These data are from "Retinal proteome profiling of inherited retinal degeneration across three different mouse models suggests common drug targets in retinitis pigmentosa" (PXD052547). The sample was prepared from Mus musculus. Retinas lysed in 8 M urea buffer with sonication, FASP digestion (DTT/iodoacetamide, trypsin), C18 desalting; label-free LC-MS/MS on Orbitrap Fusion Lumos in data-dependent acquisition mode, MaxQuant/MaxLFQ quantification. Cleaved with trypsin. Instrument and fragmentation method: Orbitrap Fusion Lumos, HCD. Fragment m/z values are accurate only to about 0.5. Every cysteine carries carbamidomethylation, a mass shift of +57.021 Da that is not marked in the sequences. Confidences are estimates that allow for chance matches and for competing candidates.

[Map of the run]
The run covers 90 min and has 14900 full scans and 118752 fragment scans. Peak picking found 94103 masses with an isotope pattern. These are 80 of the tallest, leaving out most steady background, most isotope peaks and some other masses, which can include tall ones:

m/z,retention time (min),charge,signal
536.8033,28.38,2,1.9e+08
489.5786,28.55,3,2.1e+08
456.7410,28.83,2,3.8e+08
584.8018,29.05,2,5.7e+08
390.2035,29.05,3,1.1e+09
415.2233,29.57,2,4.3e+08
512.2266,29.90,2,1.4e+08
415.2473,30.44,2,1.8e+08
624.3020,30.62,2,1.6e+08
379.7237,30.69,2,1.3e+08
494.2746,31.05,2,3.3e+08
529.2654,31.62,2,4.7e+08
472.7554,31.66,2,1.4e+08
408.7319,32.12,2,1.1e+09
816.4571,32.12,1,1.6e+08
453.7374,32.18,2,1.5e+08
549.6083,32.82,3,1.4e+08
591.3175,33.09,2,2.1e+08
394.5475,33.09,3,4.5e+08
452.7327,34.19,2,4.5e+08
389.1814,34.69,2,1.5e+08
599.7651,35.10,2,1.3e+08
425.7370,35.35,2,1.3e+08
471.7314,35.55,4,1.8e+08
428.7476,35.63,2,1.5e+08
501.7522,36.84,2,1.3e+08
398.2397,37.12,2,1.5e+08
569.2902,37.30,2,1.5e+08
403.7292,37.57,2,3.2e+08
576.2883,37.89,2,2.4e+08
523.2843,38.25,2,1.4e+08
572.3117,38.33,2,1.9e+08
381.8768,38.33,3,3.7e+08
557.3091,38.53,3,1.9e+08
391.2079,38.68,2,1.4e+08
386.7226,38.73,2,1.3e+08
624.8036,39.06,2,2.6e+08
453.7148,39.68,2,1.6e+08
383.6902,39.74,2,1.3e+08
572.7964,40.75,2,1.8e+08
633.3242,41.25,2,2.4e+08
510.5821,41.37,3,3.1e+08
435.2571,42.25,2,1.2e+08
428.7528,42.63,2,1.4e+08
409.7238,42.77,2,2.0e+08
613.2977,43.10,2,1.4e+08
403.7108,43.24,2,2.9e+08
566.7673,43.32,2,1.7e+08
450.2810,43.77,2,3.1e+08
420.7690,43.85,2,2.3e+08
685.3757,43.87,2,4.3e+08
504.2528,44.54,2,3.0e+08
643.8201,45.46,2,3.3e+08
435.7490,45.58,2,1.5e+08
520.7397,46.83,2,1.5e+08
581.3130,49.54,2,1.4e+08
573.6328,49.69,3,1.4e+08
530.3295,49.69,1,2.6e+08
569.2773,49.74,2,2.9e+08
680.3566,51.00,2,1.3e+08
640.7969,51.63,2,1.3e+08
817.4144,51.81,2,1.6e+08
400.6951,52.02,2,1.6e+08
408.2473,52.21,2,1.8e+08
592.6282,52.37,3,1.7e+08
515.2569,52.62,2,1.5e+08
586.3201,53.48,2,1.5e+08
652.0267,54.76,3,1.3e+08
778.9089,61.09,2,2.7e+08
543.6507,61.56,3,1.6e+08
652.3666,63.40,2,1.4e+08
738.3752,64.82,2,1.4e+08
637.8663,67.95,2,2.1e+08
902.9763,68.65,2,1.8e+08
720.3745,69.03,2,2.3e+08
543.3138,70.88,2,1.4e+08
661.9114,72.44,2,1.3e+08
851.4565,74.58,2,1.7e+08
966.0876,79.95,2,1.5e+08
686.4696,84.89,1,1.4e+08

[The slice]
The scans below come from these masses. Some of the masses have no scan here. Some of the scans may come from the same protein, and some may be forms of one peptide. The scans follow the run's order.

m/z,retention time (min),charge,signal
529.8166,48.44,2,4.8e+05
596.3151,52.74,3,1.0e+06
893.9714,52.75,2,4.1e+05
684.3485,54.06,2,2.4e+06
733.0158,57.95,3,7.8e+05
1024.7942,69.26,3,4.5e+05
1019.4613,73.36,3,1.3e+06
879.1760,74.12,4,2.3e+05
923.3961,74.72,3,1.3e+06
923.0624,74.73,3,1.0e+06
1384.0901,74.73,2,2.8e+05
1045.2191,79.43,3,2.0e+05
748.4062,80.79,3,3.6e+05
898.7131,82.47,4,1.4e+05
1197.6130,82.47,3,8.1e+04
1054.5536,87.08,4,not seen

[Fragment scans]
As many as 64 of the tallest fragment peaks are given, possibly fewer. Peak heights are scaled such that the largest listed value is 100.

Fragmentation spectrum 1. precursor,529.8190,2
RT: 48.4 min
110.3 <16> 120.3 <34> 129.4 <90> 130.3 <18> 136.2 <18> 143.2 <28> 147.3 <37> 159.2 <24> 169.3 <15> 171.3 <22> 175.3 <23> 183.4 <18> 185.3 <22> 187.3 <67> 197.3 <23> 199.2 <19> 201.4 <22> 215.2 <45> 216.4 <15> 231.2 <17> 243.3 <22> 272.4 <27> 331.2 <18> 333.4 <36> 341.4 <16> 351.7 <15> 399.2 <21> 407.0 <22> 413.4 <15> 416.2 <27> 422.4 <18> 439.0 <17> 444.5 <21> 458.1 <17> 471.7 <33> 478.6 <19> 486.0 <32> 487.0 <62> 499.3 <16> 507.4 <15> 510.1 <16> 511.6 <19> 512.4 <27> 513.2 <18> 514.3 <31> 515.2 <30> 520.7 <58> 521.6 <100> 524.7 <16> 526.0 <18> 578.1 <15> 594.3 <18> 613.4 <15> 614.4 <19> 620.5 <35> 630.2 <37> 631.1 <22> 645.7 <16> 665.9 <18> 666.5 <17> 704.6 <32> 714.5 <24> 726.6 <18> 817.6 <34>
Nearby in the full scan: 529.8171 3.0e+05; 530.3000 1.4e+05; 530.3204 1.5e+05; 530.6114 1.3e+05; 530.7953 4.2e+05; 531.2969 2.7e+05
Proposed sequence: not identified

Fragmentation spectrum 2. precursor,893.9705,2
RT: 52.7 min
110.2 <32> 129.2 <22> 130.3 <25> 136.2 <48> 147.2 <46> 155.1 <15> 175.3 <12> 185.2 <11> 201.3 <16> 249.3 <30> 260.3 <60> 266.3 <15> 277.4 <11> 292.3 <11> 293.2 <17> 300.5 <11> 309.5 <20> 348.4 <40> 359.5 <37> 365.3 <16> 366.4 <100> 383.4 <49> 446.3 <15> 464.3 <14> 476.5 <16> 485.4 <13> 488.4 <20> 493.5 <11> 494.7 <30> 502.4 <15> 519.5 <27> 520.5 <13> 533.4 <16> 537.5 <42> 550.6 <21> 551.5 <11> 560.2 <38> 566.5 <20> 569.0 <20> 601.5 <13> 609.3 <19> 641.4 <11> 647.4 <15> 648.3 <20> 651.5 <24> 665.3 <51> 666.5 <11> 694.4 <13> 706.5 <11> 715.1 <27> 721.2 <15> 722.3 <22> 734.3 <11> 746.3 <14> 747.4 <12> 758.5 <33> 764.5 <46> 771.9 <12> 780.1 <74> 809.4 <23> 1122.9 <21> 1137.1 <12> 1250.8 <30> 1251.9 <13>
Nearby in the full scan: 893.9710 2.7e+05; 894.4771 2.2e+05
Proposed sequence: EVHK[+43.0058]QVVDSAYEVIK (prob. 90%)
Source protein: L-lactate dehydrogenase A chain (Ldha, P06151)
Peaks accounted for: y1 147.2; y2 260.3; y3 359.5; y4 488.4; y5 651.5; y6 722.3; y7 809.4; y10 1122.9; y11 1250.8; y13++ 780.1; b3 366.4; b4 537.5; b5 665.3; b6 764.5; b12++ 715.1; y1-H2O 129.2; y1-NH3 130.3; b3-H2O 348.4; b4-H2O 519.5; b5-H2O 647.4; b5-NH3 648.3; a2 201.3; imm H 110.2; imm Y 136.2; b5 iso1 666.5; y11 iso1 1251.9

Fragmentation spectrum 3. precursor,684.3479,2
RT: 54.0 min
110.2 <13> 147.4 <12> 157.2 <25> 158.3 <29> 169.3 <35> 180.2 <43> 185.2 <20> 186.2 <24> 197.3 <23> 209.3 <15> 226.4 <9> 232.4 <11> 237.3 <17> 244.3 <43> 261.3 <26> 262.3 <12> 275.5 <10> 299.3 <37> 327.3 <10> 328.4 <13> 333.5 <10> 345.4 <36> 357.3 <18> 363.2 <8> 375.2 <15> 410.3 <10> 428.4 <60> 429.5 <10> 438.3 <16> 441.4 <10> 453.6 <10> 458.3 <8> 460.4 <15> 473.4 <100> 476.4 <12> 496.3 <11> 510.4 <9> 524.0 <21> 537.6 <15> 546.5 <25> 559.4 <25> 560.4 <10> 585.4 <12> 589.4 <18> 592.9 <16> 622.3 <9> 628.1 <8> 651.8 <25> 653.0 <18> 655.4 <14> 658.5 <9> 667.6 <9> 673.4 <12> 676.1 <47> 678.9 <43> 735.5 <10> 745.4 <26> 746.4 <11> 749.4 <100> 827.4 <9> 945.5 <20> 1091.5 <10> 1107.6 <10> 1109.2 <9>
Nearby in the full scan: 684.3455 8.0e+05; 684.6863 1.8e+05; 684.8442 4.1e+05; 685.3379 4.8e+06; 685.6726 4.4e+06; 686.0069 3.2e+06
Proposed sequence: ALNEINQFYQK (prob. 90%)
Source protein: Alpha-S2-casein (CSN1S2, P02663, Bos taurus), a common contaminant
Peaks accounted for: y1 147.4; y3 438.3; y4 585.4; y5++ 357.3; y6 827.4; b2 185.2; b3 299.3; b4 428.4; b6 655.4; b4-H2O 410.3; a2 157.2; b4 iso1 429.5

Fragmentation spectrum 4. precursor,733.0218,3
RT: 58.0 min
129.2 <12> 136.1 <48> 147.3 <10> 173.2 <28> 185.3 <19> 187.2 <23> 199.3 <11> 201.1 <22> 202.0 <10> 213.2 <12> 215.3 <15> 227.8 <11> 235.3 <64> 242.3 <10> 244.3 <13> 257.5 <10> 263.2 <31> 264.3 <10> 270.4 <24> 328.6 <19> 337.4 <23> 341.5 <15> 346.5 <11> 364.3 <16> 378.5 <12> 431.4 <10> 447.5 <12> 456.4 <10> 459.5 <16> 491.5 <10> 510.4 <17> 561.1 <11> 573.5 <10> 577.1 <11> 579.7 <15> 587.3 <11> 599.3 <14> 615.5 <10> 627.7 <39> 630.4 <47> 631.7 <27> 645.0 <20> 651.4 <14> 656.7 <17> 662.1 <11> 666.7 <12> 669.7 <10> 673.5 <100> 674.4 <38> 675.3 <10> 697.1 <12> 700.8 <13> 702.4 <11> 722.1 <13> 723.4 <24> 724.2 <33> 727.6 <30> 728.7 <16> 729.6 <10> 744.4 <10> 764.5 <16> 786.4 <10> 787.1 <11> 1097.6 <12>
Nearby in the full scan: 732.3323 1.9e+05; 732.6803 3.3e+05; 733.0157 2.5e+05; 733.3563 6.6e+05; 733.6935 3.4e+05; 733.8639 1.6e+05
Proposed sequence: IRLDNGNCDQVFICICAK via the M+1 peak (prob. 45%) or QQVPPRTSFRMDSSGPDYK via the M+1 peak (prob. 10%)
Fragments explained for the leading candidate: y7++ 456.4; y10++ 627.7; y1-H2O 129.2; y2-NH3 201.1; y5 or b6-H2O 651.4; y6 or y12++ 764.5

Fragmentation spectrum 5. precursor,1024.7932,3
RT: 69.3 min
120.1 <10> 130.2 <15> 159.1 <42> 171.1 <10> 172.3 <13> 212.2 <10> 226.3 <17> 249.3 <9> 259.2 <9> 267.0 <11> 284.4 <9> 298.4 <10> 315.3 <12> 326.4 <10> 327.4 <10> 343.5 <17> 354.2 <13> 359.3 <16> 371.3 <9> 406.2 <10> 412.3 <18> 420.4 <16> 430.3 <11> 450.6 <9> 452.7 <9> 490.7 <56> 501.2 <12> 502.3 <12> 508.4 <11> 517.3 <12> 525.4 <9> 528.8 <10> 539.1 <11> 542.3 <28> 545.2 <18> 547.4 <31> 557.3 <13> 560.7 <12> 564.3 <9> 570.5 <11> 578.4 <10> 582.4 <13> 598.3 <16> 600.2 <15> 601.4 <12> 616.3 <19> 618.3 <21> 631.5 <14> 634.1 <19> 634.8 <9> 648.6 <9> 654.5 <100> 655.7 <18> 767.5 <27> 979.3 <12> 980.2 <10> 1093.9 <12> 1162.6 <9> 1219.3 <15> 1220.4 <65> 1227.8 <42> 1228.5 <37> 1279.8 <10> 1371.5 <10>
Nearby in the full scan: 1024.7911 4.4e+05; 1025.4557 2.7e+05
Proposed sequence: STSGPGM[+15.9949]PMNWPQFEEWNPDLPHTTAK via the M+1 peak (prob. 55%) or STSGPGMPM[+15.9949]NWPQ[+0.9840]FEEWNPDLPHTTAK (prob. 20%)
Source protein: Protein kinase C and casein kinase substrate in neurons protein 1 (Pacsin1, Q61644), if the peptide is right
Fragments explained for the leading candidate: y4 420.4; y5 557.3; y6 654.5; y7 767.5; y9++ 490.7; y10++ 547.4; y11 1279.8; b5 430.3; b11 1162.6; y1-NH3 130.2; b2-H2O 171.1; b5-H2O 412.3; b7-H2O 616.3; imm F 120.1; imm W 159.1; y6 iso1 655.7

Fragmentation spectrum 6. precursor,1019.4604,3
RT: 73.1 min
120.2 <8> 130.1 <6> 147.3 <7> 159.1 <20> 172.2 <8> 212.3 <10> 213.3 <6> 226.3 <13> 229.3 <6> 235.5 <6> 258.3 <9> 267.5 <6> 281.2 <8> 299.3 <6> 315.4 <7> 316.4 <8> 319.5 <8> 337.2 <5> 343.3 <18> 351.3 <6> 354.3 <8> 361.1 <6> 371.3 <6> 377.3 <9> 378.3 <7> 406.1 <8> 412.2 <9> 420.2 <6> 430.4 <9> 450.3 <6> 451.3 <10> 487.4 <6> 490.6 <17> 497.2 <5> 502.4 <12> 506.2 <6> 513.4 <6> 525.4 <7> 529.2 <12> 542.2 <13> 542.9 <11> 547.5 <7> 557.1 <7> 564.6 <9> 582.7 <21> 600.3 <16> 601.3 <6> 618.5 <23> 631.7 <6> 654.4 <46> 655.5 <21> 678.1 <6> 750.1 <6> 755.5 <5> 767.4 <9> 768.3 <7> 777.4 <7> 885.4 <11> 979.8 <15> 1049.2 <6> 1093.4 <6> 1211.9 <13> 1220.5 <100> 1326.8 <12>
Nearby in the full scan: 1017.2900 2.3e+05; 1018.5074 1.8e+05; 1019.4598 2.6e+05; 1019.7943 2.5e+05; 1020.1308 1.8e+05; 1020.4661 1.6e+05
Proposed sequence: STSGPGMPMNWPQ[+0.9840]FEEWNPDLPHTTAK (prob. 35%) or STSGPGMPMN[+0.9840]WPQFEEWNPDLPHTTAK (prob. 30%) or STSGPGMPMNWPQFEEWN[+0.9840]PDLPHTTAK (prob. 10%) or STSGPGMPMNWPQFEEWNPDLPHTTAK via the M+1 peak (prob. 5%)
Source protein: Protein kinase C and casein kinase substrate in neurons protein 1 (Pacsin1, Q61644), if the peptide is right
Fragments explained for the leading candidate: y1 147.3; y3 319.5; y6 654.4; y7 767.4; y9 979.8; y9++ 490.6; y10++ 547.5; y17++ 1049.2; y20++ 1220.5; b5 430.4; b6 487.4; b7 618.5; b3-H2O 258.3; b4-H2O 315.4; b7-H2O 600.3; b13-H2O++ 678.1; imm F 120.2; imm W 159.1; b7-H2O iso1 601.3; y6 iso1 655.5

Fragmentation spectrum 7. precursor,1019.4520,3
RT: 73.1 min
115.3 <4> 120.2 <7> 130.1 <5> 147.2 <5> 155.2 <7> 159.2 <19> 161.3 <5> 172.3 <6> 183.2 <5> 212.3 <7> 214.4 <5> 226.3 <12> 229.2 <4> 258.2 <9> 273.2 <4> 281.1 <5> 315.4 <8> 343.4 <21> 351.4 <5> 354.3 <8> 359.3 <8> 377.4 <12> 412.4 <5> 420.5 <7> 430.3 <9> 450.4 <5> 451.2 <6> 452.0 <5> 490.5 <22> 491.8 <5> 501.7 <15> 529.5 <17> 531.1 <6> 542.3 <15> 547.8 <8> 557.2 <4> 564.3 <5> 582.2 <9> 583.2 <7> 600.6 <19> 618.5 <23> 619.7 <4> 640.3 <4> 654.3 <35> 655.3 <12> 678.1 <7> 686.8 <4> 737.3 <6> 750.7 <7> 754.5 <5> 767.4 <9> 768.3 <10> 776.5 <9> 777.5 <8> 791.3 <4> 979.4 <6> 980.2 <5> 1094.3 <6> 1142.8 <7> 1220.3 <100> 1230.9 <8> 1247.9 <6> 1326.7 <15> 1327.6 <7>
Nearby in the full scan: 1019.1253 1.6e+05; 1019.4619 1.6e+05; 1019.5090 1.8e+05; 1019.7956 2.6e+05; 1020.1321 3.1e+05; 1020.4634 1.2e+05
Proposed sequence: STSGPGMPMNWPQFEEWN[+0.9840]PDLPHTTAK (prob. 40%) or STSGPGMPMN[+0.9840]WPQFEEWNPDLPHTTAK (prob. 30%) or STSGPGMPMNWPQ[+0.9840]FEEWNPDLPHTTAK (prob. 15%)
Source protein: Protein kinase C and casein kinase substrate in neurons protein 1 (Pacsin1, Q61644)
Fragments explained for the leading candidate: y1 147.2; y5 557.2; y6 654.3; y7 767.4; y9 979.4; y9++ 490.5; y10++ 547.8; y20++ 1220.3; b5 430.3; b7 618.5; y1-NH3 130.1; b3-H2O 258.2; imm F 120.2; imm W 159.2; b7 iso1 619.7; y6 iso1 655.3

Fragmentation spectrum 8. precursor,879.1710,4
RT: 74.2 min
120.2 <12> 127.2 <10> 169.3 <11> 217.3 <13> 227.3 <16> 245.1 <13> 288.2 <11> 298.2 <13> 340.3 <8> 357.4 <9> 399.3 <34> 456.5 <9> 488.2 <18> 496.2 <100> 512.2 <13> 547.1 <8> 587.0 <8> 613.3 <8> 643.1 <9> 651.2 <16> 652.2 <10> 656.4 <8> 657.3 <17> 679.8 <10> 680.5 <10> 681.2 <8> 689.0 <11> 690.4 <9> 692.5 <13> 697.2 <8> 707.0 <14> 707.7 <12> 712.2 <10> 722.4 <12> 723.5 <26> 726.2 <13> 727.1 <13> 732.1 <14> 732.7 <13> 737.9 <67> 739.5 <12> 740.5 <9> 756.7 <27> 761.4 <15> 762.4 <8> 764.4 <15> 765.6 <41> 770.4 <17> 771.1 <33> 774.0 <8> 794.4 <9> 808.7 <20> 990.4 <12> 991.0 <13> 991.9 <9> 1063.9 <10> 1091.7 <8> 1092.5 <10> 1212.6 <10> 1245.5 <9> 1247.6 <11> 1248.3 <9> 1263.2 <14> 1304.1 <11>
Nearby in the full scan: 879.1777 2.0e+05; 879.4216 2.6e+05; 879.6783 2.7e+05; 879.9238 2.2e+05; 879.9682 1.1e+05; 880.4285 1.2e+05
Proposed sequence: FPAEDEFPDLSSHNNHMAK[+43.0058]VLTPELYAELR (prob. 75%)
Source protein: Creatine kinase B-type (Ckb, Q04447), if the peptide is right
Peaks accounted for: y2 288.2; y4 488.2; y5 651.2; y6 764.4; y8 990.4; y8++ 496.2; y9 1091.7; b2 245.1; b16+++ 613.3; b20+++ 771.1; b21++ 1212.6; b21+++ 808.7; y3-H2O 399.3; b3-H2O 298.2; b19+++ or y12++ 737.9

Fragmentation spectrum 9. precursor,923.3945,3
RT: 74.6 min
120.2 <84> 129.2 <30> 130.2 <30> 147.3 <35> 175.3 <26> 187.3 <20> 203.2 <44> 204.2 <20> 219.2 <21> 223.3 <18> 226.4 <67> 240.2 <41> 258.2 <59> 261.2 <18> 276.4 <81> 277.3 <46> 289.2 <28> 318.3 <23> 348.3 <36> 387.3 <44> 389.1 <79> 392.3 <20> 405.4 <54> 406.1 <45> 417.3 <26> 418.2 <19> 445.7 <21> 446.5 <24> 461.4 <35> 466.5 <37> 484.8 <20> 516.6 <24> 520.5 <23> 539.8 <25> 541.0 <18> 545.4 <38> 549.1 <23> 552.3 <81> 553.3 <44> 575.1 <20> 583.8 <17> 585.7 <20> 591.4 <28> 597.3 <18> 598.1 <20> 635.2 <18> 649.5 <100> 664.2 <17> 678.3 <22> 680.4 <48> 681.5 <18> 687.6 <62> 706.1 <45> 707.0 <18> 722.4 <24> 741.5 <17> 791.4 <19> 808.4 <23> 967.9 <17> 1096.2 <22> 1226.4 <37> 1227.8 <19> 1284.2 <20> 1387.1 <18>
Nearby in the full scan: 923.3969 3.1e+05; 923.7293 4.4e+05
Proposed sequence: TTPQYMEGMEQVFEQCQQFEEK via the M+1 peak (prob. 70%) or TTPQYMEGMEQVFEQ[+0.9840]CQQFEEK (prob. 15%)
Source protein: Protein kinase C and casein kinase substrate in neurons protein 1 (Pacsin1, Q61644)
Fragments explained for the leading candidate: y1 147.3; y2 276.4; y3 405.4; y4 552.3; y5 680.4; y6 808.4; y7++ 484.8; y8++ 549.1; b2 203.2; b5 591.4; b6 722.4; b9++ 520.5; y1-H2O 129.2; a2 175.3; y6-NH3 or y12-H2O++ 791.4; imm F 120.2; y5 iso1 681.5

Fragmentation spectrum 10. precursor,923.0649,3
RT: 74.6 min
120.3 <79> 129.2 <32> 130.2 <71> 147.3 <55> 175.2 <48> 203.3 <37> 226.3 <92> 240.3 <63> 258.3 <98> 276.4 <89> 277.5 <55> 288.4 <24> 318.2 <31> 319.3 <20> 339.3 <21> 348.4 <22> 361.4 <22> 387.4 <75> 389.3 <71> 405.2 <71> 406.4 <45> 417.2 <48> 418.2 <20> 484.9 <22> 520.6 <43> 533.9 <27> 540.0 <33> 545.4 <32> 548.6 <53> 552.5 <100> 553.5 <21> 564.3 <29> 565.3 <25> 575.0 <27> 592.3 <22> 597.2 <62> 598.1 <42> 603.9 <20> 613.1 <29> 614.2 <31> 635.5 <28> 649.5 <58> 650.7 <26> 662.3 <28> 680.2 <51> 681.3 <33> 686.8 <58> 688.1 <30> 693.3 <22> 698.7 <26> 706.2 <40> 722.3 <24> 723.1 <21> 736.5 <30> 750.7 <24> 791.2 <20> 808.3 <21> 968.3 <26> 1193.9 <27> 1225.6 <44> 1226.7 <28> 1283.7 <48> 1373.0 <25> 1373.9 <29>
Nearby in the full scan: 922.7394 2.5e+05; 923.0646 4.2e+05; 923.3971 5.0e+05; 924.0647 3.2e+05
Proposed sequence: TTPQYMEGMEQVFEQCQQFEEK (prob. 99%)
Source protein: Protein kinase C and casein kinase substrate in neurons protein 1 (Pacsin1, Q61644)
Peaks accounted for: y1 147.3; y2 276.4; y3 405.2; y4 552.5; y5 680.2; y7++ 484.9; y9 1225.6; y11++ 736.5; b2 203.3; b6 722.3; b12++ 698.7; y1-H2O 129.2; a2 175.2; imm F 120.3; y4 iso1 553.5; y9 iso1 1226.7

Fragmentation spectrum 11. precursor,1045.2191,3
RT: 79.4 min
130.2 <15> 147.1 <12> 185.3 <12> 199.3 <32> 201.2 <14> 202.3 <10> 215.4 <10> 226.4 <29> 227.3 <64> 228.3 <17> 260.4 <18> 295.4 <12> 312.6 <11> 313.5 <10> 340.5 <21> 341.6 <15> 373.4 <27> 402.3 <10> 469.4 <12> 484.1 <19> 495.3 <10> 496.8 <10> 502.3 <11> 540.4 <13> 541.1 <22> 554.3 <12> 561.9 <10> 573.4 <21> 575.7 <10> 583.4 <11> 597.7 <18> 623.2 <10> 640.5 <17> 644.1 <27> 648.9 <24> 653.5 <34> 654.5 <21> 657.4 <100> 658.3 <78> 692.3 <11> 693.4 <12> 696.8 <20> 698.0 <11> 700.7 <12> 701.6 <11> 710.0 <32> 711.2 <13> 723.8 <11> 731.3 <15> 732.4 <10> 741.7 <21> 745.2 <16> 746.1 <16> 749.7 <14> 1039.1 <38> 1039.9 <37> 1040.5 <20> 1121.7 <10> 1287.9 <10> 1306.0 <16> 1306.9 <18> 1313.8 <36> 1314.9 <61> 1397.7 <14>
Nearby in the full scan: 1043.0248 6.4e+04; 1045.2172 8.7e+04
Proposed sequence: LLIPERDPLEEIAENSPQTAANSAAELLK via the M+1 peak (prob. 70%) or LLIPERDPLEEIAEN[+0.9840]SPQTAANSAAELLK (prob. 10%)
Source protein: Tensin-3 (Tns3, Q5SSZ5)
Fragments explained for the leading candidate: y1 147.1; y2 260.4; y3 373.4; y4 502.3; y5 573.4; y7 731.3; y13 1313.8; y13++ 657.4; y26++ 1397.7; b2 227.3; b3 340.5; b11 1306.0; b11++ 653.5; b12++ 710.0; y1-NH3 130.2; a2 199.3; p-H2O+++ 1039.1

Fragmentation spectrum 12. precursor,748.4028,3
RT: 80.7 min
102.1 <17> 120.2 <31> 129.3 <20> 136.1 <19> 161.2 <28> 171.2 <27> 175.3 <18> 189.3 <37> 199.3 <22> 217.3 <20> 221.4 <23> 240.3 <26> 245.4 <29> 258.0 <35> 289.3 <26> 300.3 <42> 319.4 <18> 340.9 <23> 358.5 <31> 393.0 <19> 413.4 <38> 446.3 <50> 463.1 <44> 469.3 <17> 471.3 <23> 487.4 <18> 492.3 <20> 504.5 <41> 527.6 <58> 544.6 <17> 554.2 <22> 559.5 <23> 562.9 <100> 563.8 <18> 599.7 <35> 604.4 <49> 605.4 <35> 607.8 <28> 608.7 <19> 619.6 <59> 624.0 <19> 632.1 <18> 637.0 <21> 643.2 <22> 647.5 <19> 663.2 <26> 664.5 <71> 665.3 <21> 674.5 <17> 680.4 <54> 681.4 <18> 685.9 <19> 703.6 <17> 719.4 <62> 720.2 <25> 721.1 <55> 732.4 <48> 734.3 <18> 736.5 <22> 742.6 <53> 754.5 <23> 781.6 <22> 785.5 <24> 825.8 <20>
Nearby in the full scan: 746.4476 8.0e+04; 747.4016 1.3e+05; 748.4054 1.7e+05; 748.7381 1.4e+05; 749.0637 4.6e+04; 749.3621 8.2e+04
Proposed sequence: RAIEK[+43.0058]LAVEALSSLDGDLSGR (prob. 65%)
Source protein: Creatine kinase B-type (Ckb, Q04447), if the peptide is right
Peaks accounted for: y1 175.3; y6 604.4; y7 719.4; b3++ 171.2; b6 754.5; b8++ 463.1; b9++ 527.6; b10++ 562.9; b11++ 619.6; b12++ 663.2; b7++ or b11+++ 413.4; b6-H2O or y15-H2O++ 736.5; p-H2O+++ 742.6; y7 iso1 720.2

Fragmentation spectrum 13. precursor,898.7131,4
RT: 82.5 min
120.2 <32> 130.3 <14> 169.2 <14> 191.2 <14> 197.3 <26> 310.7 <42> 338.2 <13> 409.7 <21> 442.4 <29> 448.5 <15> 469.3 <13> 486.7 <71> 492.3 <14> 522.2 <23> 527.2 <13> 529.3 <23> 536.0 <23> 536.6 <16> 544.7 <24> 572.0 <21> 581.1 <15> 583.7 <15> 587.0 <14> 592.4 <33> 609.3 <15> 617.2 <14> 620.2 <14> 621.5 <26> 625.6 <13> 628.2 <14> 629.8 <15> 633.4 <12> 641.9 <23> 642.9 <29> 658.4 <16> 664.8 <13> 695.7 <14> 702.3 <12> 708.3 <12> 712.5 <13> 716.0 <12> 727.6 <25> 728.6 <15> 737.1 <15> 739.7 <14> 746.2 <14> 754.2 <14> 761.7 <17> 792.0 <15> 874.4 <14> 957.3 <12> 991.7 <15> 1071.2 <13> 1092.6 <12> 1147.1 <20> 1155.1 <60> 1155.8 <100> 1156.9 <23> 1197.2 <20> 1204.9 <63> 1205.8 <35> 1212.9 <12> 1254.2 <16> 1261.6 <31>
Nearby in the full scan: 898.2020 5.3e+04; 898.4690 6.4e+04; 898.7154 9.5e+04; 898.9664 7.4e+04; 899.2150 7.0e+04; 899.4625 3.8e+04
Proposed sequence: not identified

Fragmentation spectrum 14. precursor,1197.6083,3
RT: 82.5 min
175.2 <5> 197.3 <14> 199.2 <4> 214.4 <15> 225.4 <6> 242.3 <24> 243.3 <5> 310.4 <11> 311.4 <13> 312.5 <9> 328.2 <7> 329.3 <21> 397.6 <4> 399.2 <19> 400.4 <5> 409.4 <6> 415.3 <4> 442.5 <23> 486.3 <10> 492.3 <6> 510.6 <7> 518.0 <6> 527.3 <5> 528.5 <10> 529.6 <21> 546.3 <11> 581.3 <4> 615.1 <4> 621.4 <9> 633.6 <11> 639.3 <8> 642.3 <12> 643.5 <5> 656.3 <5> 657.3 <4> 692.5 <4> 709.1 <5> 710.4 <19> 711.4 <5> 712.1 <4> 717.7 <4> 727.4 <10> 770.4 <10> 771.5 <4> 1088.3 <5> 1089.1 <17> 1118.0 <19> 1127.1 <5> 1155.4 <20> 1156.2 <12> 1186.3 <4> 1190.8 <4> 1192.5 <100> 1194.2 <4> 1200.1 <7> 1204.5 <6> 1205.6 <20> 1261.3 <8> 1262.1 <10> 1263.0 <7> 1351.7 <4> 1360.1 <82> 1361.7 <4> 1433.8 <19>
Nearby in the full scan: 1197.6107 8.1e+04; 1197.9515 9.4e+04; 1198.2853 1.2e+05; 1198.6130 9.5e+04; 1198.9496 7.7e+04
Proposed sequence: QLSPTEAFPVLVGDMDNSGSLNAQVIHQLSPGLR (prob. 90%)
Source protein: Mitochondrial import receptor subunit TOM40 homolog (Tomm40, Q9QYA2)
Peaks accounted for: y1 175.2; y4 442.5; y5 529.6; y6 642.3; y7 770.4; y22++ 1155.4; y24++ 1261.3; b2 242.3; b3 329.3; b5 527.3; b6 656.3; b7 727.4; y3-NH3 328.2; b2-NH3 225.4; b3-H2O 311.4; b4-NH3 409.4; b6-NH3 639.3; b7-NH3 710.4; y6 iso1 643.5; b7-NH3 iso1 711.4; y7 iso1 771.5

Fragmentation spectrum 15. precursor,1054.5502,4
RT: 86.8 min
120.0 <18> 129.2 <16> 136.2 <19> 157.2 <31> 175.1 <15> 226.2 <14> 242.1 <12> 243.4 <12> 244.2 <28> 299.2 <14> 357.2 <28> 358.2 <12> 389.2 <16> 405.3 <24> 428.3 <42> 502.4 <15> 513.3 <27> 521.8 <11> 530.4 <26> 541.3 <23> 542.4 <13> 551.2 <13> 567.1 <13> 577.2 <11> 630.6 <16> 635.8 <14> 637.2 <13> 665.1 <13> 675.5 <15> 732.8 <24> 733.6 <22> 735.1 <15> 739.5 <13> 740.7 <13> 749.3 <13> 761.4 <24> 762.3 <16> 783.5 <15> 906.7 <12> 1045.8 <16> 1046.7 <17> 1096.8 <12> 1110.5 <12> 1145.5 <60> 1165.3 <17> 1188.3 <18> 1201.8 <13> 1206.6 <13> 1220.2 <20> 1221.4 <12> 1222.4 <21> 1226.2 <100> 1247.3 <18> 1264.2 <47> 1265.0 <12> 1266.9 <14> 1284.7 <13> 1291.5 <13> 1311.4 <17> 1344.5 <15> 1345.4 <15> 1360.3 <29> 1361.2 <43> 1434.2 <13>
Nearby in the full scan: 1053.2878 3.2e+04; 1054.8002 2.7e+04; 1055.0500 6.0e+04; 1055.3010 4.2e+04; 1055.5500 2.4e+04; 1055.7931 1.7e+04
Proposed sequence: ALNEINQFYQKFPQ[+0.9840]YLQYLYQGPIVLNPWDQVKR (prob. 45%) or ALNEINQFYQKFPQYLQYLYQGPIVLNPWDQVKR via the M+1 peak (prob. 20%) or ALNEINQFYQKFPQYLQ[+0.9840]YLYQGPIVLNPWDQVKR (prob. 10%) or ALNEINQFYQKFPQYLQYLYQ[+0.9840]GPIVLNPWDQVKR (prob. 5%)
Source protein: Alpha-S2-casein (CSN1S2, P02663, Bos taurus), a common contaminant
Fragments explained for the leading candidate: y1 175.1; y4 530.4; y8++ 521.8; y13++ 761.4; y20++ 1247.3; y22++ 1360.3; y23++ 1434.2; b3 299.2; b4 428.3; b5 541.3; b7 783.5; b11++ 675.5; b12++ 749.3; b18++ 1145.5; a2 or y1-H2O 157.2; y4-NH3 or a5 513.3; imm F 120.0; imm Y 136.2

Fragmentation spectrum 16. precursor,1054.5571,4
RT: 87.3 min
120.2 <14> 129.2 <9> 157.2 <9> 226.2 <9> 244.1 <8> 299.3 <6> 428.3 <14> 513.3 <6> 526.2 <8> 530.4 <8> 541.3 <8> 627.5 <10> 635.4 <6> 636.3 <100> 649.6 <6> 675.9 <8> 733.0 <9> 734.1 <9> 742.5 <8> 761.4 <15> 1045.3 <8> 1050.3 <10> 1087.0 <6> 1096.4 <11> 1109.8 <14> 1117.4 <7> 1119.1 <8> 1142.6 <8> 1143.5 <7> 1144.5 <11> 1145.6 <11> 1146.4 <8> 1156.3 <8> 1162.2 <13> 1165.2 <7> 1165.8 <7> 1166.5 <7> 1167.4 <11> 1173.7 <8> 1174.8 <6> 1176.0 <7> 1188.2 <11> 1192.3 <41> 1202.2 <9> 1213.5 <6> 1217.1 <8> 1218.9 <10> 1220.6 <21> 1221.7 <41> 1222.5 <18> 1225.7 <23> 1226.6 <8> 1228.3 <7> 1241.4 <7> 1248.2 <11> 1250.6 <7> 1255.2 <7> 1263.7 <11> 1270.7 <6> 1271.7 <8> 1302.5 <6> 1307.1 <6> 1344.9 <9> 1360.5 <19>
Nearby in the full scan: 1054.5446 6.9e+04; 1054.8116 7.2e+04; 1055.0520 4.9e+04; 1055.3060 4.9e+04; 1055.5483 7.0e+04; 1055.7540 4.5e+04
Proposed sequence: ALNEINQFYQKFPQYLQYLYQGPIVLNPWDQVKR via the M+1 peak (prob. 30%) or ALNEINQFYQKFPQYLQ[+0.9840]YLYQGPIVLNPWDQVKR (prob. 25%) or ALNEINQFYQKFPQYLQYLYQ[+0.9840]GPIVLNPWDQVKR (prob. 10%) or ALNEIN[+0.9840]QFYQKFPQYLQYLYQGPIVLNPWDQVKR (prob. 5%)
Source protein: Alpha-S2-casein (CSN1S2, P02663, Bos taurus), a common contaminant, if the peptide is right
Fragments explained for the leading candidate: y4 530.4; y12++ 733.0; y13++ 761.4; y17++ 1045.3; y19++ 1165.8; y29+++ 1225.7; b3 299.3; b4 428.3; b5 541.3; b10 1221.7; a2 or y1-H2O 157.2; y5-H2O or a6 627.5; imm F 120.2; b10 iso1 1222.5

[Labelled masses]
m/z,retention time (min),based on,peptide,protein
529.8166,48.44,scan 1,unlabelled,-
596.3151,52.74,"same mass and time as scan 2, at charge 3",EVHK[+43.0058]QVVDSAYEVIK,Ldha
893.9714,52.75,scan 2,EVHK[+43.0058]QVVDSAYEVIK,Ldha
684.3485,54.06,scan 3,ALNEINQFYQK,"CSN1S2 of Bos taurus, a contaminant"
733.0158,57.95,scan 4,IRLDNGNCDQVFICICAK via the M+1 peak (only a guess),-
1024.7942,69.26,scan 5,STSGPGM[+15.9949]PMNWPQFEEWNPDLPHTTAK via the M+1 peak (uncertain),"Pacsin1, if the peptide is right"
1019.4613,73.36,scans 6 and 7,STSGPGMPMNWPQFEEWN[+0.9840]PDLPHTTAK (site uncertain),Pacsin1
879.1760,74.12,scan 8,FPAEDEFPDLSSHNNHMAK[+43.0058]VLTPELYAELR (uncertain),"Ckb, if the peptide is right"
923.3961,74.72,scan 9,TTPQYMEGMEQVFEQCQQFEEK via the M+1 peak (uncertain),Pacsin1
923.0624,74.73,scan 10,TTPQYMEGMEQVFEQCQQFEEK,Pacsin1
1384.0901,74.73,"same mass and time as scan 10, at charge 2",TTPQYMEGMEQVFEQCQQFEEK,Pacsin1
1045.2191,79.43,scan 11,LLIPERDPLEEIAENSPQTAANSAAELLK via the M+1 peak (modification uncertain),Tns3
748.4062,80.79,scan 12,RAIEK[+43.0058]LAVEALSSLDGDLSGR (uncertain),"Ckb, if the peptide is right"
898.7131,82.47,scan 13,unlabelled,-
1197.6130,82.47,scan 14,QLSPTEAFPVLVGDMDNSGSLNAQVIHQLSPGLR,Tomm40
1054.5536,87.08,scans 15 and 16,ALNEINQFYQKFPQ[+0.9840]YLQYLYQGPIVLNPWDQVKR (modification uncertain),"CSN1S2 of Bos taurus, a contaminant"

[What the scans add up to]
- Scans 3 and 15: 2 peptides of Alpha-S2-casein (CSN1S2, P02663, Bos taurus), a common contaminant. These scans cover residues 96-129 of its 222 residues. Scan 16 may belong here too.
- Scans 7, 9 and 10: 2 peptides of Protein kinase C and casein kinase substrate in neurons protein 1 (Pacsin1, Q61644). These scans cover residues 216-237 and 286-312 of its 441 residues. Scans 5 and 6 may belong here too.